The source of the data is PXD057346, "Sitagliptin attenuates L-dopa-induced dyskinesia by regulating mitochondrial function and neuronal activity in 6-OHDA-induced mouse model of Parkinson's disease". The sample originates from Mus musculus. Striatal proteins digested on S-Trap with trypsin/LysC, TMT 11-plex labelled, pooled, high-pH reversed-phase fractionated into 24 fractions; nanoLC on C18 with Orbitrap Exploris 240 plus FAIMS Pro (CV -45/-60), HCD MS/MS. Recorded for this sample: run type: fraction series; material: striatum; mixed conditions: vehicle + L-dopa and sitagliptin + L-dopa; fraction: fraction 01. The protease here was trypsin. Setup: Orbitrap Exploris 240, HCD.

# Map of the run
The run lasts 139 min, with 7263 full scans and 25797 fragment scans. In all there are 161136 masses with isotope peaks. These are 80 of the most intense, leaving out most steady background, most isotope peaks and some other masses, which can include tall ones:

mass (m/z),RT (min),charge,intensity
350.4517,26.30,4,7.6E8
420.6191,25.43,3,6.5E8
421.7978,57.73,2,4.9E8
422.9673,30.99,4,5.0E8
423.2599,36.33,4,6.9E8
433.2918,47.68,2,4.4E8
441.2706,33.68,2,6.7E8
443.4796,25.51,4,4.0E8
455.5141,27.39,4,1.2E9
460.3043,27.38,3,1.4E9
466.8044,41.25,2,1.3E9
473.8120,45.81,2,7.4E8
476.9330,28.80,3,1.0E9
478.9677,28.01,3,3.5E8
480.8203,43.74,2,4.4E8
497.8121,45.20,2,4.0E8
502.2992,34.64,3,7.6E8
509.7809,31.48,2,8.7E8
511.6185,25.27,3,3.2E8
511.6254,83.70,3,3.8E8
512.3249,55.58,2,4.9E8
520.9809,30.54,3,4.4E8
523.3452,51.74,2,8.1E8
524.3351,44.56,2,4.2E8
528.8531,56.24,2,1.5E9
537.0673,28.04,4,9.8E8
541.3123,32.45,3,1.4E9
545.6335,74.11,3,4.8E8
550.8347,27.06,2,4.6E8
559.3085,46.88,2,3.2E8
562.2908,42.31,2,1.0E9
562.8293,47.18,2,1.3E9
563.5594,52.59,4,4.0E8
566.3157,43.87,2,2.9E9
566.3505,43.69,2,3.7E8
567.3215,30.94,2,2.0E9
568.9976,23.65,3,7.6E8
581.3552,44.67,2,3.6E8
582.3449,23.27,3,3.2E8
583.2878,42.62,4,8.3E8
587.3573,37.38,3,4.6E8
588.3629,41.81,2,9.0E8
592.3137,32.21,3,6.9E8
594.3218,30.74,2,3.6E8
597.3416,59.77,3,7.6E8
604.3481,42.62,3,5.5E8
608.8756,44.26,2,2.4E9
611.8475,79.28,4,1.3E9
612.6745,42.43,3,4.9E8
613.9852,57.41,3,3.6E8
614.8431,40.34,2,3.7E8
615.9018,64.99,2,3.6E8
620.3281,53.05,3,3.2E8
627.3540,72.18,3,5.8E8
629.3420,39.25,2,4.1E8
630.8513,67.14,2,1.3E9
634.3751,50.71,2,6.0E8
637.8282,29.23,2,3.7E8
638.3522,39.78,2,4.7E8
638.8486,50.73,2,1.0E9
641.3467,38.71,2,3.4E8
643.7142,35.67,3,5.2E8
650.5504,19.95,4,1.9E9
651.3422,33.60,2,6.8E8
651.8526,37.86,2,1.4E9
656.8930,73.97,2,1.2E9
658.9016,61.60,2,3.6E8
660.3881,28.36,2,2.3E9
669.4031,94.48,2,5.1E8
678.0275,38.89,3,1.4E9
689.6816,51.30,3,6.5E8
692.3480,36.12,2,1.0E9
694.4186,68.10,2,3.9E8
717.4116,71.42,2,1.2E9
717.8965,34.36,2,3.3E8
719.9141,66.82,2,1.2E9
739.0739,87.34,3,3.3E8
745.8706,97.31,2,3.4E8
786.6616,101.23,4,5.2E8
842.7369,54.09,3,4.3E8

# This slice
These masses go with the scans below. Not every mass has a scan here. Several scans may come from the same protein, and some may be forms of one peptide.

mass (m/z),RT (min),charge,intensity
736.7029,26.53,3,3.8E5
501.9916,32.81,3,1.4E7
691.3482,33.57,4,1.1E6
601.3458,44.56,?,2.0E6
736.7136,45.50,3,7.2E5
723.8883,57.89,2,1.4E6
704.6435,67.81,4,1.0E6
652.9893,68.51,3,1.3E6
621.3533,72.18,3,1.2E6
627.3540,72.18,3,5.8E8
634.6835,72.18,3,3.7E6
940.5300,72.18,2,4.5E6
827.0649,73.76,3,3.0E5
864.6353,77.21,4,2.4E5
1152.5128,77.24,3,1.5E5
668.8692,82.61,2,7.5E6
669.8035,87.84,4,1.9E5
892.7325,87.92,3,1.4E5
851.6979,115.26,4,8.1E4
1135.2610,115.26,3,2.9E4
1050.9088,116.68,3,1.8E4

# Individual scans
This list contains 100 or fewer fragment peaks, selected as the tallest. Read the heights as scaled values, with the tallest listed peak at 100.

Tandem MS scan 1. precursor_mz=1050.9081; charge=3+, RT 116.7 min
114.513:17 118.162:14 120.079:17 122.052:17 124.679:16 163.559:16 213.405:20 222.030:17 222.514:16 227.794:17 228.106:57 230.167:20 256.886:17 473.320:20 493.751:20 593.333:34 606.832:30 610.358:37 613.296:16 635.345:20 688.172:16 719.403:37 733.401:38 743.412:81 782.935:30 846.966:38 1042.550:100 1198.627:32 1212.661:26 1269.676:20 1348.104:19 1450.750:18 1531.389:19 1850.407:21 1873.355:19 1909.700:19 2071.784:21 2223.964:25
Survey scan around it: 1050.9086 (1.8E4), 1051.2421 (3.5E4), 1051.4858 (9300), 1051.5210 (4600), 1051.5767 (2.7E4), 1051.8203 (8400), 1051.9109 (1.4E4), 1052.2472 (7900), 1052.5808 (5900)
Peptide call: [TMT6plex]-RELN[Deamidated]NEILGPVVQFLGVPYATPPLGAR, 85%
From: Neuroligin-2 (Nlgn2, Q69ZK9)
Labelled peaks:
610.358  y6
1042.550  y10
1198.627  y12
743.412  b4
493.751  b6^2+
1212.661  b8
606.832  b8^2+
1269.676  b9
635.345  b9^2+
733.401  b11^2+
782.935  b12^2+
846.966  b13^2+
593.333  y6-17
120.079  immonium F
230.167  whole tag

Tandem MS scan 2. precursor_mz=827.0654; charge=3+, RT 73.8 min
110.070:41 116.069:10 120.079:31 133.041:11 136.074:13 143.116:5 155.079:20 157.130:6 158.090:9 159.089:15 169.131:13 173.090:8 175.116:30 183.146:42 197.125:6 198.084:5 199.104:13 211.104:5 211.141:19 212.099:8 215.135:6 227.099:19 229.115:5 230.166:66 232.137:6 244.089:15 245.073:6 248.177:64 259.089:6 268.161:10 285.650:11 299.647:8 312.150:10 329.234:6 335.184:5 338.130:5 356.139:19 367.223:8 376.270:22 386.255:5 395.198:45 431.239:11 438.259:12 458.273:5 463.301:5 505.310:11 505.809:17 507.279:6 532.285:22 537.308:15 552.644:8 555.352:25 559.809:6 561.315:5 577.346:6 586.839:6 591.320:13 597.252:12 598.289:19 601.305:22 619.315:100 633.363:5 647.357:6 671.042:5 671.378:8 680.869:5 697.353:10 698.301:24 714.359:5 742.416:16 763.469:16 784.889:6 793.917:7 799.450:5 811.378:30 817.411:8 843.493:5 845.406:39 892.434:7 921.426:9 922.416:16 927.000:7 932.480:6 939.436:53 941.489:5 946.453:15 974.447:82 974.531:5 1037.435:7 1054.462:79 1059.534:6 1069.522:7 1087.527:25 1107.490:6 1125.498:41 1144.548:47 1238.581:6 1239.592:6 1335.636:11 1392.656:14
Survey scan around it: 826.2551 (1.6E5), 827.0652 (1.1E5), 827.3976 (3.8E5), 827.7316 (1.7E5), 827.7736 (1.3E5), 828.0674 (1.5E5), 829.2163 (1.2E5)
Peptide call: [TMT6plex]-SNTSPEELGPLAN[Deamidated]QLTSDYGR, 99%
From: Talin-1 (Tln1, P26039)
Labelled peaks:
175.116  y1
232.137  y2
395.198  y3
597.252  y5
698.301  y6
811.378  y7
939.436  y8
1054.462  y9
1125.498  y10
1238.581  y11
1335.636  y12
1392.656  y13
431.239  b2
532.285  b3
619.315  b4
845.406  b6
974.447  b7
1087.527  b8
1144.548  b9
158.090  y1-17
921.426  y8-18
922.416  y8-17
1037.435  y9-17
1107.490  y10-18
601.305  b4-18
1069.522  b8-18
591.320  a4
817.411  a6
946.453  a7
1059.534  a8
155.079  int(GP)
183.146  int(PL-28)
197.125  int(LT-18)
199.104  int(PE-28)
211.141  int(PL)
215.135  int(LT)
227.099  int(PE)
244.089  int(N[Deamidated]Q)
259.089  int(EE)
268.161  int(LGP)
338.130  int(PEE-18)
356.139  int(PEE)
136.074  immonium Y
230.166  whole tag
1239.592  y11 iso1

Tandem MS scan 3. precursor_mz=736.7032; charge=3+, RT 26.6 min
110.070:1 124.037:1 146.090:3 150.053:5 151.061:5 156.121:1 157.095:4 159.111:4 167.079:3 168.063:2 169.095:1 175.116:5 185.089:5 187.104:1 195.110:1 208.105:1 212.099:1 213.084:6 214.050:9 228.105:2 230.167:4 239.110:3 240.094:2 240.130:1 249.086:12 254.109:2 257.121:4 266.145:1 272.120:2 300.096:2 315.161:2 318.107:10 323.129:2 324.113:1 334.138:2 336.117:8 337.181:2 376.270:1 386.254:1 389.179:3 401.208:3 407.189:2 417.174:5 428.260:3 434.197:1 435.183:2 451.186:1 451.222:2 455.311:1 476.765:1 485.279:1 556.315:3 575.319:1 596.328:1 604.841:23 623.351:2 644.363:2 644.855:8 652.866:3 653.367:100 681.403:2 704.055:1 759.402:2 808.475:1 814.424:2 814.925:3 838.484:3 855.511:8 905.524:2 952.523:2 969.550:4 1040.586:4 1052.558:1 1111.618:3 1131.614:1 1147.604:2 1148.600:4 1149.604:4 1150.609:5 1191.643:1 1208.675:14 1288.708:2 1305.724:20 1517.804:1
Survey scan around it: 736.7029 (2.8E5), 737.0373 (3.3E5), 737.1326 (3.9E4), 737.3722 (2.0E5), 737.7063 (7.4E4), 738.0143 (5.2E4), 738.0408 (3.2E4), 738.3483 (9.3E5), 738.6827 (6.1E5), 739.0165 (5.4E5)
Peptide call: TM[Oxidation]SVQQPDPPAANPK[TMT6plex]PER, 99%
From: Membrane-associated phosphatidylinositol transfer protein 3 (Pitpnm3, Q3UHE1)
Labelled peaks:
175.116  y1
401.208  y3
855.511  y5
428.260  y5^2+
969.550  y6
485.279  y6^2+
1040.586  y7
1111.618  y8
556.315  y8^2+
1208.675  y9
604.841  y9^2+
1305.724  y10
653.367  y10^2+
1517.804  y12
759.402  y12^2+
249.086  b2
336.117  b3
435.183  b4
838.484  y5-17
952.523  y6-17
476.765  y6-17^2+
1191.643  y9-17
596.328  y9-17^2+
1288.708  y10-17
644.363  y10-18^2+
644.855  y10-17^2+
814.424  y13-18^2+
814.925  y13-17^2+
185.089  b2-64
272.120  b3-64
318.107  b3-18
417.174  b4-18
407.189  a4
159.111  int(SV-28)
169.095  int(PA)
187.104  int(SV)
195.110  int(PP)
212.099  int(NP)
213.084  int(PD)
240.130  int(PAA)
257.121  int(QQ)
266.145  int(PPA)
315.161  int(SVQ)
334.138  int(M[Oxidation]SV)
337.181  int(PPAA)
451.222  int(PPAAN)
455.311  int(PK[TMT6plex])
681.403  int(PK[TMT6plex]PE)
808.475  int(PAANPK[TMT6plex])
230.167  whole tag

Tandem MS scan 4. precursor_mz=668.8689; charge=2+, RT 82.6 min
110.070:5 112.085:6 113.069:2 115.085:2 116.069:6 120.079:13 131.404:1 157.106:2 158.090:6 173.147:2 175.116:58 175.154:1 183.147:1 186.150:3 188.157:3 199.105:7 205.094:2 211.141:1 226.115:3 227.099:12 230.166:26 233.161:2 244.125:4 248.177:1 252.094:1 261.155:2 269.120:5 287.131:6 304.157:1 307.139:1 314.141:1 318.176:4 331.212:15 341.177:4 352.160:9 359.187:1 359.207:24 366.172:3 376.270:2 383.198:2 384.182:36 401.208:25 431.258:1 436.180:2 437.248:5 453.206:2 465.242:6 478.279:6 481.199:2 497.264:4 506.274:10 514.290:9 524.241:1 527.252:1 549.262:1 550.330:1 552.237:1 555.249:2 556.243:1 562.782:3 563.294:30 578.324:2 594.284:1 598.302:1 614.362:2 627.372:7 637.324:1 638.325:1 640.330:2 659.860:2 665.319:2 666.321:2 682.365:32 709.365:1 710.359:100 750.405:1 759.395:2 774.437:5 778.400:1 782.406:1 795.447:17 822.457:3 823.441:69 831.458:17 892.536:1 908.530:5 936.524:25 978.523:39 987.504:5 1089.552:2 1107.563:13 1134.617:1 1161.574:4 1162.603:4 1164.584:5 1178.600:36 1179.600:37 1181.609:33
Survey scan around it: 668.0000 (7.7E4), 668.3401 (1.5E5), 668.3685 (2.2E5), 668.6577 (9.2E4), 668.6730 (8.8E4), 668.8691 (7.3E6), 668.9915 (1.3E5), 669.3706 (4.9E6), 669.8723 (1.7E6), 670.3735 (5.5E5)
Peptide call: [TMT6plex]-EFGFIIPER, 99%
From: 5-oxoprolinase (Oplah, Q8K010)
Labelled peaks:
175.116  y1
304.157  y2
401.208  y3
514.290  y4
627.372  y5
774.437  y6
831.458  y7
978.523  y8
359.207  b1
506.274  b2
563.294  b3
710.359  b4
823.441  b5
936.524  b6
157.106  y1-18
158.090  y1-17
287.131  y2-17
383.198  y3-18
384.182  y3-17
497.264  y4-17
331.212  a1
478.279  a2
682.365  a4
795.447  a5
908.530  a6
659.860  precursor-18^2+
183.147  int(IP-28)
199.105  int(PE-28)
205.094  int(FG)
211.141  int(IP)
227.099  int(PE)
233.161  int(FI-28)
261.155  int(FI)
318.176  int(GFI)
352.160  int(FGF)
431.258  int(GFII)
465.242  int(FGFI)
112.085  immonium R-17
120.079  immonium F
230.166  whole tag

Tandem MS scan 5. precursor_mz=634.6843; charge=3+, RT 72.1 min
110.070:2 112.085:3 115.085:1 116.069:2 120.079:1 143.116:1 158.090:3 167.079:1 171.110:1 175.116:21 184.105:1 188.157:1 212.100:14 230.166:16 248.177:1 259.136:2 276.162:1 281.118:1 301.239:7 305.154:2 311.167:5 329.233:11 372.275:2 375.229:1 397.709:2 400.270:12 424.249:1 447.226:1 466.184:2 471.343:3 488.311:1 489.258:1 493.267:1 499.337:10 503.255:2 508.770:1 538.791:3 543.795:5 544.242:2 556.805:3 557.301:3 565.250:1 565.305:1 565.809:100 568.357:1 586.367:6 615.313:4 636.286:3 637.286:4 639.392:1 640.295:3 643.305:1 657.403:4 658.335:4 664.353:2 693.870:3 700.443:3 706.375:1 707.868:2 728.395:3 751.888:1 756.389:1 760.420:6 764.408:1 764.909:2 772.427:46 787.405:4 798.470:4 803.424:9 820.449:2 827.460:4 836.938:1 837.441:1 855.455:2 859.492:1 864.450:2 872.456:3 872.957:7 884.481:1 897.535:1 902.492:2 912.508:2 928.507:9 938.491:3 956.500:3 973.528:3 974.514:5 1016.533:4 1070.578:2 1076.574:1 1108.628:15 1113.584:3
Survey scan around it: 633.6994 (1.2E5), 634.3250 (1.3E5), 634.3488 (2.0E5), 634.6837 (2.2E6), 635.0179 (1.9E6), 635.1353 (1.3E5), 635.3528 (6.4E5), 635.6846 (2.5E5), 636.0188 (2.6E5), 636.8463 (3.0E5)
Peptide call: [TMT6plex]-VAVSADPNVPNVIVTR with a sodium ion in place of a proton (+21.982 Da) (unlocalised), 90%
From: Rho GDP-dissociation inhibitor 1 (Arhgdia, Q99PT1)
Labelled peaks:
175.116  y1
276.162  y2
375.229  y3
488.311  y4
798.470  y7
897.535  y8
1108.628  y10
751.888  y14^2+
787.405  y15^2+
329.233  b1
400.270  b2
499.337  b3
586.367  b4
657.403  b5
158.090  y1-17
259.136  y2-17
568.357  b4-18
639.392  b5-18
301.239  a1
372.275  a2
471.343  a3
311.167  int(PNV)
424.249  int(PNVI)
112.085  immonium R-17
230.166  whole tag

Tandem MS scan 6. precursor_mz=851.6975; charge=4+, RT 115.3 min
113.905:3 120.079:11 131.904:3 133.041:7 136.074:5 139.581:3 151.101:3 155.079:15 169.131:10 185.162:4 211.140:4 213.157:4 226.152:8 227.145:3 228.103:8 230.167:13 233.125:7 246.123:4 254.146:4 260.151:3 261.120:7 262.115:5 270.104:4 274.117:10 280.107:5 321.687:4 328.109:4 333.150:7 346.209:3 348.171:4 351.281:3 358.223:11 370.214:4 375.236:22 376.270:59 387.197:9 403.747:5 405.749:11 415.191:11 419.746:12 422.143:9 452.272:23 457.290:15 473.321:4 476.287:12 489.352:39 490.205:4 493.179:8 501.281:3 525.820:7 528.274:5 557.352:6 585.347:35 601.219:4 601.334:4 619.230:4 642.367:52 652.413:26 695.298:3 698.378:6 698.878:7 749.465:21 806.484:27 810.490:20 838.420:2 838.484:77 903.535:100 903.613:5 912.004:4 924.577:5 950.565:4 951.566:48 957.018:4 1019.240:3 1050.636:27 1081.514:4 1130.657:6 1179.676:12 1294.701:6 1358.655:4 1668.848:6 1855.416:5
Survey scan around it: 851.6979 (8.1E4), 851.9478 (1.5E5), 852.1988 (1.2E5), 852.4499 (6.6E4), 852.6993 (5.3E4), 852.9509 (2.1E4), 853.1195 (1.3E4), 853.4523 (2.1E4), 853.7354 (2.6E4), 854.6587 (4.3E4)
Peptide call: [TMT6plex]-QVQGPVLVEDTC[Carbamidomethyl]LC[Carbamidomethyl]FNALGGLPGPYIK[TMT6plex], 99%
From: Inosine triphosphate pyrophosphatase (Itpa, Q9D892)
Labelled peaks:
376.270  y1
489.352  y2
652.413  y3
749.465  y4
375.236  y4^2+
806.484  y5
403.747  y5^2+
903.535  y6
452.272  y6^2+
1130.657  y9
358.223  b1
457.290  b2
585.347  b3
642.367  b4
838.484  b6
951.566  b7
1050.636  b8
1179.676  b9
1294.701  b10
1668.848  b13
557.352  a3
810.490  a6
155.079  int(GP)
185.162  int(VL-28)
211.140  int(LP)
213.157  int(VL)
233.125  int(PY-28)
246.123  int(C[Carbamidomethyl]L-28)
254.146  int(GPV)
261.120  int(PY)
262.115  int(FN)
274.117  int(C[Carbamidomethyl]L)
333.150  int(FNA)
415.191  int(PGPY)
422.143  int(C[Carbamidomethyl]FN)
493.179  int(C[Carbamidomethyl]FNA)
528.274  int(PGPYI)
120.079  immonium F
133.041  immonium C(cam)
136.074  immonium Y
230.167  whole tag

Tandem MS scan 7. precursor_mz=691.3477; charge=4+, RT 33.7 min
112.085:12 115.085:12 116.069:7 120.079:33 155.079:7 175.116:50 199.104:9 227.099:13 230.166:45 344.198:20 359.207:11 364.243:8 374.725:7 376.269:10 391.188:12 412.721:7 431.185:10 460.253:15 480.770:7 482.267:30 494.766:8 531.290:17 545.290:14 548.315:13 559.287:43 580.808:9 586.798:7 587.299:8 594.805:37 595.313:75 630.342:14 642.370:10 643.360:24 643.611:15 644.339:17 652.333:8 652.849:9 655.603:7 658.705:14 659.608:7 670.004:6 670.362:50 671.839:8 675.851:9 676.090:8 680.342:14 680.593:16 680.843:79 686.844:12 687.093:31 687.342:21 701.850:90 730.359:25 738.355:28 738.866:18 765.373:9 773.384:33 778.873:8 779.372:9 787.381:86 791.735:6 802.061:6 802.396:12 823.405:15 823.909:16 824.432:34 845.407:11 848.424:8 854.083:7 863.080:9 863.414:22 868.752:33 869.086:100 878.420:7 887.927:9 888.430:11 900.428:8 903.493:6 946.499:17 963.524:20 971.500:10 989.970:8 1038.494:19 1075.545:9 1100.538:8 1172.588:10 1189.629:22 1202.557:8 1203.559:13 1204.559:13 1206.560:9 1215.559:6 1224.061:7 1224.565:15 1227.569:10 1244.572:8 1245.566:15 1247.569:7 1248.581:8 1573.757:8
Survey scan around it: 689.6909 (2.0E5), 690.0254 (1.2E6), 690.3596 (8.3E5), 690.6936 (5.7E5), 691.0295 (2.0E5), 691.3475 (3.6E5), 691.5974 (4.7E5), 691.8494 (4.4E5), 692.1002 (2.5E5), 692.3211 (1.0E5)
Peptide call: [TMT6plex]-ETARPGFEAVDGNPETNK[TMT6plex]SER, 99%
From: Golgi-specific brefeldin A-resistance guanine nucleotide exchange factor 1 (Gbf1, Q6DFZ1)
Labelled peaks:
175.116  y1
391.188  y3
374.725  y4^2+
963.524  y6
482.267  y6^2+
1189.629  y8
595.313  y8^2+
652.333  y9^2+
680.843  y10^2+
738.355  y11^2+
823.405  y13^2+
887.927  y14^2+
989.970  y16^2+
1038.494  y17^2+
802.061  y20^3+
359.207  b1
460.253  b2
531.290  b3
344.198  b4^2+
494.766  b7^2+
559.287  b8^2+
594.805  b9^2+
644.339  b10^2+
701.850  b11^2+
730.359  b12^2+
1573.757  b13
787.381  b13^2+
900.428  b15^2+
946.499  y6-17
1075.545  y7-17
1172.588  y8-17
586.798  y8-17^2+
671.839  y10-18^2+
779.372  y12-17^2+
670.362  b4-17
824.432  b6-17
412.721  b6-17^2+
971.500  b7-17
1100.538  b8-17
778.873  b13-17^2+
686.844  precursor-18^4+
687.093  precursor-17^4+
155.079  int(PG)
199.104  int(PE-28)
227.099  int(PE)
431.185  int(PGFE)
112.085  immonium R-17
120.079  immonium F
230.166  whole tag
587.299  y8-17^2+ iso1
687.342  precursor-17^4+ iso1
802.396  y20^3+ iso1
823.909  y13^2+ iso1
888.430  y14^2+ iso1

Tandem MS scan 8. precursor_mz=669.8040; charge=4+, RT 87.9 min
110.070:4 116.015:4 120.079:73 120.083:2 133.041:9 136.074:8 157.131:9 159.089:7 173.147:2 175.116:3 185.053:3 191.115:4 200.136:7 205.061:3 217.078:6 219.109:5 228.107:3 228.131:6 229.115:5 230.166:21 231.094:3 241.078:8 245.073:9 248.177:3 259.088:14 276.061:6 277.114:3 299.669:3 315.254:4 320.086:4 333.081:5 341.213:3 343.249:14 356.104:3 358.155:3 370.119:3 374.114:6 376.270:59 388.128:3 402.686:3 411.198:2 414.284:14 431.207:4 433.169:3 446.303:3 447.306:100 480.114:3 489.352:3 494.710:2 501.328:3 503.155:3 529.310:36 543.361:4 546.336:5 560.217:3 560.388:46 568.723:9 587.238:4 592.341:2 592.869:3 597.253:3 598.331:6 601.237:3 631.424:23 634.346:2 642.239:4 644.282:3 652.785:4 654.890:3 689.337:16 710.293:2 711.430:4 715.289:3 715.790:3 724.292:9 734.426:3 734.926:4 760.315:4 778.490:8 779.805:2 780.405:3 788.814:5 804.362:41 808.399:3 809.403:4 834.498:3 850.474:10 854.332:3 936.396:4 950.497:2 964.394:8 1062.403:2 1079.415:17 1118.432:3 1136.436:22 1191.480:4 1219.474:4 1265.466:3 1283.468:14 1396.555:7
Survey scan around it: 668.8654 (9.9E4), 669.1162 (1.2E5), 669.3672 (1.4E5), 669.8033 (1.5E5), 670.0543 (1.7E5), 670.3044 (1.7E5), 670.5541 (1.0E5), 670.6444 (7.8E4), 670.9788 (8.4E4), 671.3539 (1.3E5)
Peptide call: [TMT6plex]-LADC[Carbamidomethyl]DC[Carbamidomethyl]DGM[Oxidation]LDEEEFALAK[TMT6plex], 99%
From: EH domain-containing protein 4 (Ehd4, Q9EQP2)
Labelled peaks:
376.270  y1
447.306  y2
560.388  y3
631.424  y4
778.490  y5
343.249  b1
414.284  b2
529.310  b3
689.337  b4
804.362  b5
964.394  b6
1079.415  b7
1136.436  b8
1283.468  b9
1396.555  b10
543.361  y3-17
1118.432  b8-18
1219.474  b9-64
1265.466  b9-18
315.254  a1
936.396  a6
191.115  int(FA-28)
205.061  int(GM[Oxidation])
217.078  int(DE-28)
219.109  int(FA)
229.115  int(LD)
231.094  int(EE-28)
241.078  int(EE-18)
245.073  int(DE)
259.088  int(EE)
276.061  int(DC[Carbamidomethyl])
277.114  int(EF)
320.086  int(DGM[Oxidation])
333.081  int(C[Carbamidomethyl]DG)
356.104  int(DEE-18)
358.155  int(LDE)
370.119  int(EEE-18)
374.114  int(DEE)
388.128  int(EEE)
433.169  int(DGM[Oxidation]L)
480.114  int(C[Carbamidomethyl]DGM[Oxidation])
503.155  int(DEEE)
120.079  immonium F
133.041  immonium C(cam)
230.166  whole tag

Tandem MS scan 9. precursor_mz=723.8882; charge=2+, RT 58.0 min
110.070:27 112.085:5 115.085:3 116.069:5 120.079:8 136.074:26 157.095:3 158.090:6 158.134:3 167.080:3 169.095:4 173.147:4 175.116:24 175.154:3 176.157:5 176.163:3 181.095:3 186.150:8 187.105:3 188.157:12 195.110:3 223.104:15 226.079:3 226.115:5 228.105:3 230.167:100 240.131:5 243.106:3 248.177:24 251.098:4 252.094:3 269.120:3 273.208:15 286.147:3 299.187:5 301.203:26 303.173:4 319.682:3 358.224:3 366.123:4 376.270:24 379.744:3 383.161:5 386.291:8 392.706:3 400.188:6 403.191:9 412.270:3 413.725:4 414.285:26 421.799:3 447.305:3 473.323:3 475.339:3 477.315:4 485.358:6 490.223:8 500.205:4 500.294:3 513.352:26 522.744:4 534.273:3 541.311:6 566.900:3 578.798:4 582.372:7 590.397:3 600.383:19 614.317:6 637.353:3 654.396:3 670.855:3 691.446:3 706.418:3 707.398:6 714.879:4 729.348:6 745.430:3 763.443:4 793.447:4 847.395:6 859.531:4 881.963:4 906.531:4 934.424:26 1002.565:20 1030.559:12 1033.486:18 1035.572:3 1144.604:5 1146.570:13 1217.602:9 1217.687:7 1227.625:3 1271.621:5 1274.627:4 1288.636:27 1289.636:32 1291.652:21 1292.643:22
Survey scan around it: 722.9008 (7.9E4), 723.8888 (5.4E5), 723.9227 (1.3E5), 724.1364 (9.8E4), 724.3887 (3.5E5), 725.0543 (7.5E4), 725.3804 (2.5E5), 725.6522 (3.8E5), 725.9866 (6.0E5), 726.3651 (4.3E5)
Peptide call: [TMT6plex]-ALVSYD[Dehydrated]GLNQR, 85%
From: Mammalian ependymin-related protein 1 (Epdr1, Q99M71)
Labelled peaks:
175.116  y1
303.173  y2
847.395  y7
934.424  y8
1033.486  y9
1146.570  y10
301.203  b1
414.285  b2
513.352  b3
600.383  b4
763.443  b5
1030.559  b8
1144.604  b9
158.090  y1-17
286.147  y2-17
400.188  y3-17
582.372  b4-18
745.430  b5-18
273.208  a1
386.291  a2
485.358  a3
1002.565  a8
714.879  precursor-18^2+
112.085  immonium R-17
136.074  immonium Y
230.167  whole tag

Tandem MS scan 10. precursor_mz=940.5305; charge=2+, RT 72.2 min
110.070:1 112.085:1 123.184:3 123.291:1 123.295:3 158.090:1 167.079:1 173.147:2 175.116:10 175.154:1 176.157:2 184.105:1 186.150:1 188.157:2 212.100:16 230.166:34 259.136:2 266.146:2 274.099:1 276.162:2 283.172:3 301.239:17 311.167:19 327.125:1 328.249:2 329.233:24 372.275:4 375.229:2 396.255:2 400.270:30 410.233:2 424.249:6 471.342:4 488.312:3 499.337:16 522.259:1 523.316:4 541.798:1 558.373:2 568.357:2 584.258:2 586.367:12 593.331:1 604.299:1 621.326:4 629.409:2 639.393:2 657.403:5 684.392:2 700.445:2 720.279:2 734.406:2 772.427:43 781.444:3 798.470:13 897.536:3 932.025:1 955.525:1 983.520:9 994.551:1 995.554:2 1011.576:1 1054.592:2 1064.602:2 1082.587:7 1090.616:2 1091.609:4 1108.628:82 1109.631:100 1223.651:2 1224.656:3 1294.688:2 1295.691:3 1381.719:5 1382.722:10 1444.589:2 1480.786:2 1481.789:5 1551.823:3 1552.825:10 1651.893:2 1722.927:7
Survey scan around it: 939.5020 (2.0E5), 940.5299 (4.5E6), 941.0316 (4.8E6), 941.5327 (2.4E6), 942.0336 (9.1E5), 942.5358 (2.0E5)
Relative to scan 5, this peptide measures about 21.98 Da lighter. The peaks in common include that scan's b5, y1, y2, y3, y4, y7, y8 and y10.
Peptide call: [TMT6plex]-VAVSADPNVPNVIVTR, 99%
From: Rho GDP-dissociation inhibitor 1 (Arhgdia, Q99PT1)
Labelled peaks:
175.116  y1
276.162  y2
375.229  y3
488.312  y4
798.470  y7
897.536  y8
1011.576  y9
1108.628  y10
1223.651  y11
1294.688  y12
1381.719  y13
1480.786  y14
1551.823  y15
329.233  b1
400.270  b2
499.337  b3
586.367  b4
657.403  b5
772.427  b6
983.520  b8
1082.587  b9
158.090  y1-17
259.136  y2-17
684.392  y6-17
781.444  y7-17
994.551  y9-17
1090.616  y10-18
1091.609  y10-17
568.357  b4-18
639.393  b5-18
301.239  a1
372.275  a2
471.342  a3
558.373  a4
629.409  a5
955.525  a8
1054.592  a9
184.105  int(PN-28)
212.100  int(PN)
274.099  int(SAD)
311.167  int(PNV)
327.125  int(DPN)
410.233  int(VPNV)
424.249  int(PNVI)
522.259  int(PNVPN)
523.316  int(PNVIV)
621.326  int(PNVPNV)
112.085  immonium R-17
230.166  whole tag
995.554  y9-17 iso1
1109.631  y10 iso1
1295.691  y12 iso1

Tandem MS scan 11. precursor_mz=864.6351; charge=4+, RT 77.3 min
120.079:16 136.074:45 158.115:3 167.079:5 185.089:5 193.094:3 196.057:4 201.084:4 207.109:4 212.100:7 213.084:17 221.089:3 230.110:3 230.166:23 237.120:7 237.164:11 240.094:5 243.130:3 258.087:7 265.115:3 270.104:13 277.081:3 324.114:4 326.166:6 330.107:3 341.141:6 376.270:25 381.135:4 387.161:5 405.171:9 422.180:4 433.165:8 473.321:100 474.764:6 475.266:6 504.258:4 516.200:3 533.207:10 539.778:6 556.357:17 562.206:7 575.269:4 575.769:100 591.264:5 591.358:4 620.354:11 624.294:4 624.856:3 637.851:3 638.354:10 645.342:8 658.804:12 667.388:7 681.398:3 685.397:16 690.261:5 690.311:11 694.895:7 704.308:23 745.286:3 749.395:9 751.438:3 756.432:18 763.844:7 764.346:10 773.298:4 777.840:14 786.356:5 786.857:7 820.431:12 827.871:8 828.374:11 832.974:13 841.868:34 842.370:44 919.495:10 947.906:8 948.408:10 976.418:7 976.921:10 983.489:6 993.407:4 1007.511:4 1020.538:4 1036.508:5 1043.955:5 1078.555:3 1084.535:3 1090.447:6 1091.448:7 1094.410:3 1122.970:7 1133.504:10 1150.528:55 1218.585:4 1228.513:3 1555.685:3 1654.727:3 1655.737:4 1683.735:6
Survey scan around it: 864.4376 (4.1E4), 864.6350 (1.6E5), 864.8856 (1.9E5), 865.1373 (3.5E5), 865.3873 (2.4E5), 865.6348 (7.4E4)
Peptide call: [TMT6plex]-GSRDFGWDPC[Carbamidomethyl]FQPDGYEQTYAEM[Oxidation]PK[TMT6plex], 99%
From: Inosine triphosphate pyrophosphatase (Itpa, Q9D892)
Labelled peaks:
376.270  y1
473.321  y2
237.164  y2^2+
620.354  y3
749.395  y4
820.431  y5
983.489  y6
1084.535  y7
645.342  b4
1150.528  b8
575.769  b8^2+
624.294  b9^2+
704.308  b10^2+
777.840  b11^2+
841.868  b12^2+
947.906  b14^2+
976.418  b15^2+
556.357  y3-64
685.397  y4-64
756.432  y5-64
919.495  y6-64
1020.538  y7-64
1133.504  b8-17
1228.513  b19-17^2+
185.089  int(DP-28)
193.094  int(GY-28)
201.084  int(AE)
212.100  int(QT-18)
213.084  int(DP)
221.089  int(GY)
230.110  int(QT)
237.120  int(TY-28)
258.087  int(PC[Carbamidomethyl])
265.115  int(TY)
270.104  int(PDG)
277.081  int(EM[Oxidation])
341.141  int(QPD)
433.165  int(PDGY)
533.207  int(PC[Carbamidomethyl]FQ)
562.206  int(PDGYE)
690.261  int(PDGYEQ)
745.286  int(PC[Carbamidomethyl]FQPD)
120.079  immonium F
136.074  immonium Y
230.166  whole tag
842.370  b12^2+ iso1
948.408  b14^2+ iso1
976.921  b15^2+ iso1

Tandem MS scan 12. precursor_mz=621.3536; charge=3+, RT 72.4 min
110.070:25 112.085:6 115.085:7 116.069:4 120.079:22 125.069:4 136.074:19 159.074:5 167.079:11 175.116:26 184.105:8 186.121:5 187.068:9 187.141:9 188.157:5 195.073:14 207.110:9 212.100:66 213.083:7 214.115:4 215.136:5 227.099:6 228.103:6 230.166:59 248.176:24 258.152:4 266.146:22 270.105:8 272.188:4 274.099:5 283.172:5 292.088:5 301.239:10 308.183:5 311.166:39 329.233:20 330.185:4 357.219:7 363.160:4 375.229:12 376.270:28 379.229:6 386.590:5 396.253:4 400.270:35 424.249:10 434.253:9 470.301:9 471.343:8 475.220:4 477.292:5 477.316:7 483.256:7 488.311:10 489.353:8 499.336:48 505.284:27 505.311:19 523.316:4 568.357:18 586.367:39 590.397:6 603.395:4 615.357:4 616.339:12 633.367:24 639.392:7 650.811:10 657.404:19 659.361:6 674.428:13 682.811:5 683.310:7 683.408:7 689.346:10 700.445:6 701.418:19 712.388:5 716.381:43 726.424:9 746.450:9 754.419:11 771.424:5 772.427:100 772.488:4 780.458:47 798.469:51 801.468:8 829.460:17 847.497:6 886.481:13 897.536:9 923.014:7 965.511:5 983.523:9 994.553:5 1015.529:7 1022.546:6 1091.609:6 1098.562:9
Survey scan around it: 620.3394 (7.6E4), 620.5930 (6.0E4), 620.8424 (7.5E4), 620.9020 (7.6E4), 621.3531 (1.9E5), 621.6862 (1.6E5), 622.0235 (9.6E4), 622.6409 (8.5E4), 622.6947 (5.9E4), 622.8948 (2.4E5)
Peptide call: no confident match

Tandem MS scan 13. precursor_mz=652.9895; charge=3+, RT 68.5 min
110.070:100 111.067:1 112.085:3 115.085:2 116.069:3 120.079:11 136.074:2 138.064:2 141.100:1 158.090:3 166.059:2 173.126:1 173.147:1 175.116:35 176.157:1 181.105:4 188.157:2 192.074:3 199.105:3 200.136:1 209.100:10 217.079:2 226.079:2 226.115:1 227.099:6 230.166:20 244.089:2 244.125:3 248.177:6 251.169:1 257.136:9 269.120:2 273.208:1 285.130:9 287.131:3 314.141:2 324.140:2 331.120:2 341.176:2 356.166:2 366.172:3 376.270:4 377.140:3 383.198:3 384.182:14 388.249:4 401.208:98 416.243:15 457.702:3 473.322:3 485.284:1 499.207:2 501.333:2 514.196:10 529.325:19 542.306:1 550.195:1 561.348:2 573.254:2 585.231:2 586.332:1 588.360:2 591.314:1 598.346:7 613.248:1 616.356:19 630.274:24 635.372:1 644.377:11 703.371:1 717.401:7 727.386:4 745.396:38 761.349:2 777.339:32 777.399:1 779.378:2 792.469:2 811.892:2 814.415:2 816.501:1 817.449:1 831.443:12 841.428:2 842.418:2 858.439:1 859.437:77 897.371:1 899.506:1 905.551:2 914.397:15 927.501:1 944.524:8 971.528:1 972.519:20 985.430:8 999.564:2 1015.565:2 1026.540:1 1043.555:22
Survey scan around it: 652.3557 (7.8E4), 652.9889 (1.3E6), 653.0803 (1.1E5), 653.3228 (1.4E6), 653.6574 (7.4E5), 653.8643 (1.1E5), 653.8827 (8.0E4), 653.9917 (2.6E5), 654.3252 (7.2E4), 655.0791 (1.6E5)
Peptide call: [TMT6plex]-WLSENIAHFGGDPER, 99%
From: Neuroligin-2 (Nlgn2, Q69ZK9)
Labelled peaks:
175.116  y1
401.208  y3
573.254  y5
287.131  y5^2+
630.274  y6
777.339  y7
914.397  y8
457.702  y8^2+
985.430  y9
416.243  b1
529.325  b2
616.356  b3
745.396  b4
859.437  b5
972.519  b6
1043.555  b7
158.090  y1-17
383.198  y3-18
384.182  y3-17
499.207  y4-17
613.248  y6-17
897.371  y8-17
598.346  b3-18
727.386  b4-18
841.428  b5-18
842.418  b5-17
388.249  a1
501.333  a2
588.360  a3
717.401  a4
831.443  a5
944.524  a6
1015.565  a7
181.105  int(AH-28)
199.105  int(PE-28)
209.100  int(AH)
217.079  int(SE)
226.079  int(EN-18)
227.099  int(PE)
244.089  int(EN)
257.136  int(HF-28)
285.130  int(HF)
331.120  int(SEN)
356.166  int(AHF)
377.140  int(FGGD)
110.070  immonium H
112.085  immonium R-17
120.079  immonium F
230.166  whole tag

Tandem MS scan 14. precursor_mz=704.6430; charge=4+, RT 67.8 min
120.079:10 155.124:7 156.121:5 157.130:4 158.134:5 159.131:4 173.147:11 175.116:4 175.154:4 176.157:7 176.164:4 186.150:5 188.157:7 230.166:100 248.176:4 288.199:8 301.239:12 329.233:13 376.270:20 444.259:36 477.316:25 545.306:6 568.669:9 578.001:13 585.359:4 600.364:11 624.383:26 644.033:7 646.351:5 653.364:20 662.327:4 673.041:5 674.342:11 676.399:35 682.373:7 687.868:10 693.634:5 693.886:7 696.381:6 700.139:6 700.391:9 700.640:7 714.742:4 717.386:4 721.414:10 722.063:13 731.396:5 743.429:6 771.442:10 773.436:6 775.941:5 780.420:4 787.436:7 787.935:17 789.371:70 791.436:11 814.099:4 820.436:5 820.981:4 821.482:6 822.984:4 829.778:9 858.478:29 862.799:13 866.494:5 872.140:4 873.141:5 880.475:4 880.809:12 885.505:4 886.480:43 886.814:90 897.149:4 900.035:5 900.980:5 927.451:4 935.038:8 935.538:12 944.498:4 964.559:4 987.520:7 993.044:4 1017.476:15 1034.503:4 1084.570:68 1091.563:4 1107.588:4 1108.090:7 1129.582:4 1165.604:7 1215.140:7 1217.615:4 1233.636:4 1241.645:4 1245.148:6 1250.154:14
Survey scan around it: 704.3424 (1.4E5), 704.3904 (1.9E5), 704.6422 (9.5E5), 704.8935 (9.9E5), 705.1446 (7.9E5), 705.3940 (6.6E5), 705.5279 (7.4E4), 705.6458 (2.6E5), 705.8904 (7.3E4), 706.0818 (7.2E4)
Peptide call: [TMT6plex]-VDTEDVEK[TMT6plex]K[TMT6plex]PESFFTK[TMT6plex], 99%
From: SUMO-activating enzyme subunit 1 (Sae1, Q9R1T2)
Labelled peaks:
376.270  y1
477.316  y2
624.383  y3
771.442  y4
858.478  y5
987.520  y6
1084.570  y7
721.414  y8^2+
900.035  y9^2+
600.364  y9^3+
964.559  y10^2+
676.399  y11^3+
714.742  y12^3+
791.436  y14^3+
829.778  y15^3+
329.233  b1
444.259  b2
545.306  b3
674.342  b4
789.371  b5
1017.476  b7
687.868  b8^2+
866.494  b9^2+
578.001  b9^3+
653.364  b11^3+
682.373  b12^3+
731.396  b13^3+
780.420  b14^3+
814.099  b15^3+
301.239  a1
646.351  a4
700.139  precursor-18^4+
700.391  precursor-17^4+
120.079  immonium F
230.166  whole tag
700.640  precursor-17^4+ iso1

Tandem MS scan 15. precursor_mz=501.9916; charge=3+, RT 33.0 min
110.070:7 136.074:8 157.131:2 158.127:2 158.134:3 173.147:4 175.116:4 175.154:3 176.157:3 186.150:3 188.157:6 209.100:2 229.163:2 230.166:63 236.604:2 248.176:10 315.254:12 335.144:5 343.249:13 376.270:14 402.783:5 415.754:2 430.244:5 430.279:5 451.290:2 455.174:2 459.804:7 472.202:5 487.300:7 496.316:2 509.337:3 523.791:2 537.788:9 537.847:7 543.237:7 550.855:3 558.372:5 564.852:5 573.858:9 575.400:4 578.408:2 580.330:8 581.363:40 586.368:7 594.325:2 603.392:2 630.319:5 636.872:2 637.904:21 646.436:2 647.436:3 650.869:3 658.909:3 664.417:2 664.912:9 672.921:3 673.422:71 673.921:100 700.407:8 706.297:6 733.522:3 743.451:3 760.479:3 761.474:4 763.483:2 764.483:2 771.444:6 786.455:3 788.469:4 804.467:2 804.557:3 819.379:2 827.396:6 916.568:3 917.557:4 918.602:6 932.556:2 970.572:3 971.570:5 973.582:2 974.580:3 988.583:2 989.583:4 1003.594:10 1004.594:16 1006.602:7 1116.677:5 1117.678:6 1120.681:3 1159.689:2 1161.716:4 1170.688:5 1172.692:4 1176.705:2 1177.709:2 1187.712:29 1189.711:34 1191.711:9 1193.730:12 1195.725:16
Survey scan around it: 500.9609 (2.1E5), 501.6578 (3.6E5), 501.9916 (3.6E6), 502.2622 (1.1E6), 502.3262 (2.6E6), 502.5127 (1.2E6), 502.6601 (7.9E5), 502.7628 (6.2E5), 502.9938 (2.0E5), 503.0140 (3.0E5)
Peptide call: [TMT6plex]-ISGVNAK[TMT6plex]K[TMT6plex], 99%
From: EH domain-containing protein 4 (Ehd4, Q9EQP2)
Labelled peaks:
376.270  y1
733.522  y2
804.557  y3
402.783  y3^2+
918.602  y4
459.804  y4^2+
509.337  y5^2+
537.847  y6^2+
1161.716  y7
581.363  y7^2+
343.249  b1
430.279  b2
487.300  b3
586.368  b4
700.407  b5
771.444  b6
564.852  b7^2+
451.290  y4-17^2+
315.254  a1
558.372  a4
743.451  a6
496.316  precursor-17^3+
230.166  whole tag

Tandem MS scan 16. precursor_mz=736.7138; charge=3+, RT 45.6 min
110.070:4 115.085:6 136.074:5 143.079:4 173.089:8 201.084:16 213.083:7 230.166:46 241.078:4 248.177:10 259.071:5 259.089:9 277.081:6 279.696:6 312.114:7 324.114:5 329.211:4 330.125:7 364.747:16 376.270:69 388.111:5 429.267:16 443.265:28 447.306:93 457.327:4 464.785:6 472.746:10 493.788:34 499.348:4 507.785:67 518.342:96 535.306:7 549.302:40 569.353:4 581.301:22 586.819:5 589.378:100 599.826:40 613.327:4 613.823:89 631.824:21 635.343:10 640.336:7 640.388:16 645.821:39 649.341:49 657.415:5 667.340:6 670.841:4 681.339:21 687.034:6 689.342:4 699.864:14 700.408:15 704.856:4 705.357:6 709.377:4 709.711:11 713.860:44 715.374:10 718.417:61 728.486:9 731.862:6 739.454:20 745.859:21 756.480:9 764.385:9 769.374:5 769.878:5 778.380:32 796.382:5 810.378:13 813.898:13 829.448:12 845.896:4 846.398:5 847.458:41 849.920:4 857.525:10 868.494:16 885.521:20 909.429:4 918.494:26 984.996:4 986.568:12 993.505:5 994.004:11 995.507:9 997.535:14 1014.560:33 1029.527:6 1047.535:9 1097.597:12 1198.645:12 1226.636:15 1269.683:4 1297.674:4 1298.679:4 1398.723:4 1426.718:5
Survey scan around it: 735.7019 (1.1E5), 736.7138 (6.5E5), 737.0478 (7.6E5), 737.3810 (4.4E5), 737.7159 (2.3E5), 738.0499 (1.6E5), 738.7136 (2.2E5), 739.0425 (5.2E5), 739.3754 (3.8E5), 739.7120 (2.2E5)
Peptide call: [TMT6plex]-LRSAVEEM[Oxidation]EAEEAAAK[TMT6plex], 99%
From: Dickkopf-related protein 3 (Dkk3, Q9QUN9)
Labelled peaks:
376.270  y1
447.306  y2
518.342  y3
589.378  y4
718.417  y5
847.458  y6
918.494  y7
1047.535  y8
499.348  b2
657.415  b4
329.211  b4^2+
756.480  b5
885.521  b6
443.265  b6^2+
1014.560  b7
507.785  b7^2+
581.301  b8^2+
645.821  b9^2+
681.339  b10^2+
745.859  b11^2+
810.378  b12^2+
845.896  b13^2+
700.408  y5-18
829.448  y6-18
1029.527  y8-18
569.353  b3-17
640.388  b4-17
739.454  b5-17
868.494  b6-17
997.535  b7-17
1097.597  b8-64
1226.636  b9-64
1297.674  b10-64
1426.718  b11-64
728.486  a5
857.525  a6
986.568  a7
115.085  int(AA-28)
143.079  int(AA)
173.089  int(EA-28)
201.084  int(EA)
241.078  int(EE-18)
259.071  int(EM[Oxidation]-18)
259.089  int(EE)
277.081  int(EM[Oxidation])
312.114  int(EAE-18)
330.125  int(EAE)
230.166  whole tag
846.398  b13^2+ iso1
1298.679  b10-64 iso1

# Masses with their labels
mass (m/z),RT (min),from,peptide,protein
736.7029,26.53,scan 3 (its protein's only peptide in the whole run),TM[Oxidation]SVQQPDPPAANPK[TMT6plex]PER,Pitpnm3 (rests on one peptide)
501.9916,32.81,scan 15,[TMT6plex]-ISGVNAK[TMT6plex]K[TMT6plex],Ehd4
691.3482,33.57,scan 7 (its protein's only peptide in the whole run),[TMT6plex]-ETARPGFEAVDGNPETNK[TMT6plex]SER,Gbf1 (rests on one peptide)
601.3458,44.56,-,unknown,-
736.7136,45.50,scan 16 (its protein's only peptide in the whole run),[TMT6plex]-LRSAVEEM[Oxidation]EAEEAAAK[TMT6plex],Dkk3 (rests on one peptide)
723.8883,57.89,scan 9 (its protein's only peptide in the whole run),[TMT6plex]-ALVSYD[Dehydrated]GLNQR,Epdr1 (rests on one peptide)
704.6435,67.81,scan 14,[TMT6plex]-VDTEDVEK[TMT6plex]K[TMT6plex]PESFFTK[TMT6plex],Sae1
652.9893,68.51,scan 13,[TMT6plex]-WLSENIAHFGGDPER,Nlgn2
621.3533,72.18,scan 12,unknown,-
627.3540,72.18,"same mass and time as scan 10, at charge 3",[TMT6plex]-VAVSADPNVPNVIVTR,Arhgdia
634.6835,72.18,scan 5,"[TMT6plex]-VAVSADPNVPNVIVTR and a sodium ion in place of a proton (+21.982 Da), position not fixed by the fragments",Arhgdia
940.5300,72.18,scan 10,[TMT6plex]-VAVSADPNVPNVIVTR,Arhgdia
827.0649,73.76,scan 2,[TMT6plex]-SNTSPEELGPLAN[Deamidated]QLTSDYGR,Tln1
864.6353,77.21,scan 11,[TMT6plex]-GSRDFGWDPC[Carbamidomethyl]FQPDGYEQTYAEM[Oxidation]PK[TMT6plex],Itpa
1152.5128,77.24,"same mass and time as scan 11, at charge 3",[TMT6plex]-GSRDFGWDPC[Carbamidomethyl]FQPDGYEQTYAEM[Oxidation]PK[TMT6plex],Itpa
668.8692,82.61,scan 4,[TMT6plex]-EFGFIIPER,Oplah
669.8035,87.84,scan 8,[TMT6plex]-LADC[Carbamidomethyl]DC[Carbamidomethyl]DGM[Oxidation]LDEEEFALAK[TMT6plex],Ehd4
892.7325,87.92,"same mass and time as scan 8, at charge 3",[TMT6plex]-LADC[Carbamidomethyl]DC[Carbamidomethyl]DGM[Oxidation]LDEEEFALAK[TMT6plex],Ehd4
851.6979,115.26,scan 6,[TMT6plex]-QVQGPVLVEDTC[Carbamidomethyl]LC[Carbamidomethyl]FNALGGLPGPYIK[TMT6plex],Itpa
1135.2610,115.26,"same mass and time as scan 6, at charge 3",[TMT6plex]-QVQGPVLVEDTC[Carbamidomethyl]LC[Carbamidomethyl]FNALGGLPGPYIK[TMT6plex],Itpa
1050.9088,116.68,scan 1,[TMT6plex]-RELN[Deamidated]NEILGPVVQFLGVPYATPPLGAR,Nlgn2

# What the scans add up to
- Scans 1 and 13: 2 peptides of Neuroligin-2 (Nlgn2, Q69ZK9). These scans cover residues 56-82 and 244-258 of its 836 residues.
- Scans 6 and 11: 2 peptides of Inosine triphosphate pyrophosphatase (Itpa, Q9D892). These scans cover residues 63-89 and 145-169 of its 198 residues.
- Scans 8 and 15: 2 peptides of EH domain-containing protein 4 (Ehd4, Q9EQP2). These scans cover residues 465-472 and 490-508 of its 541 residues.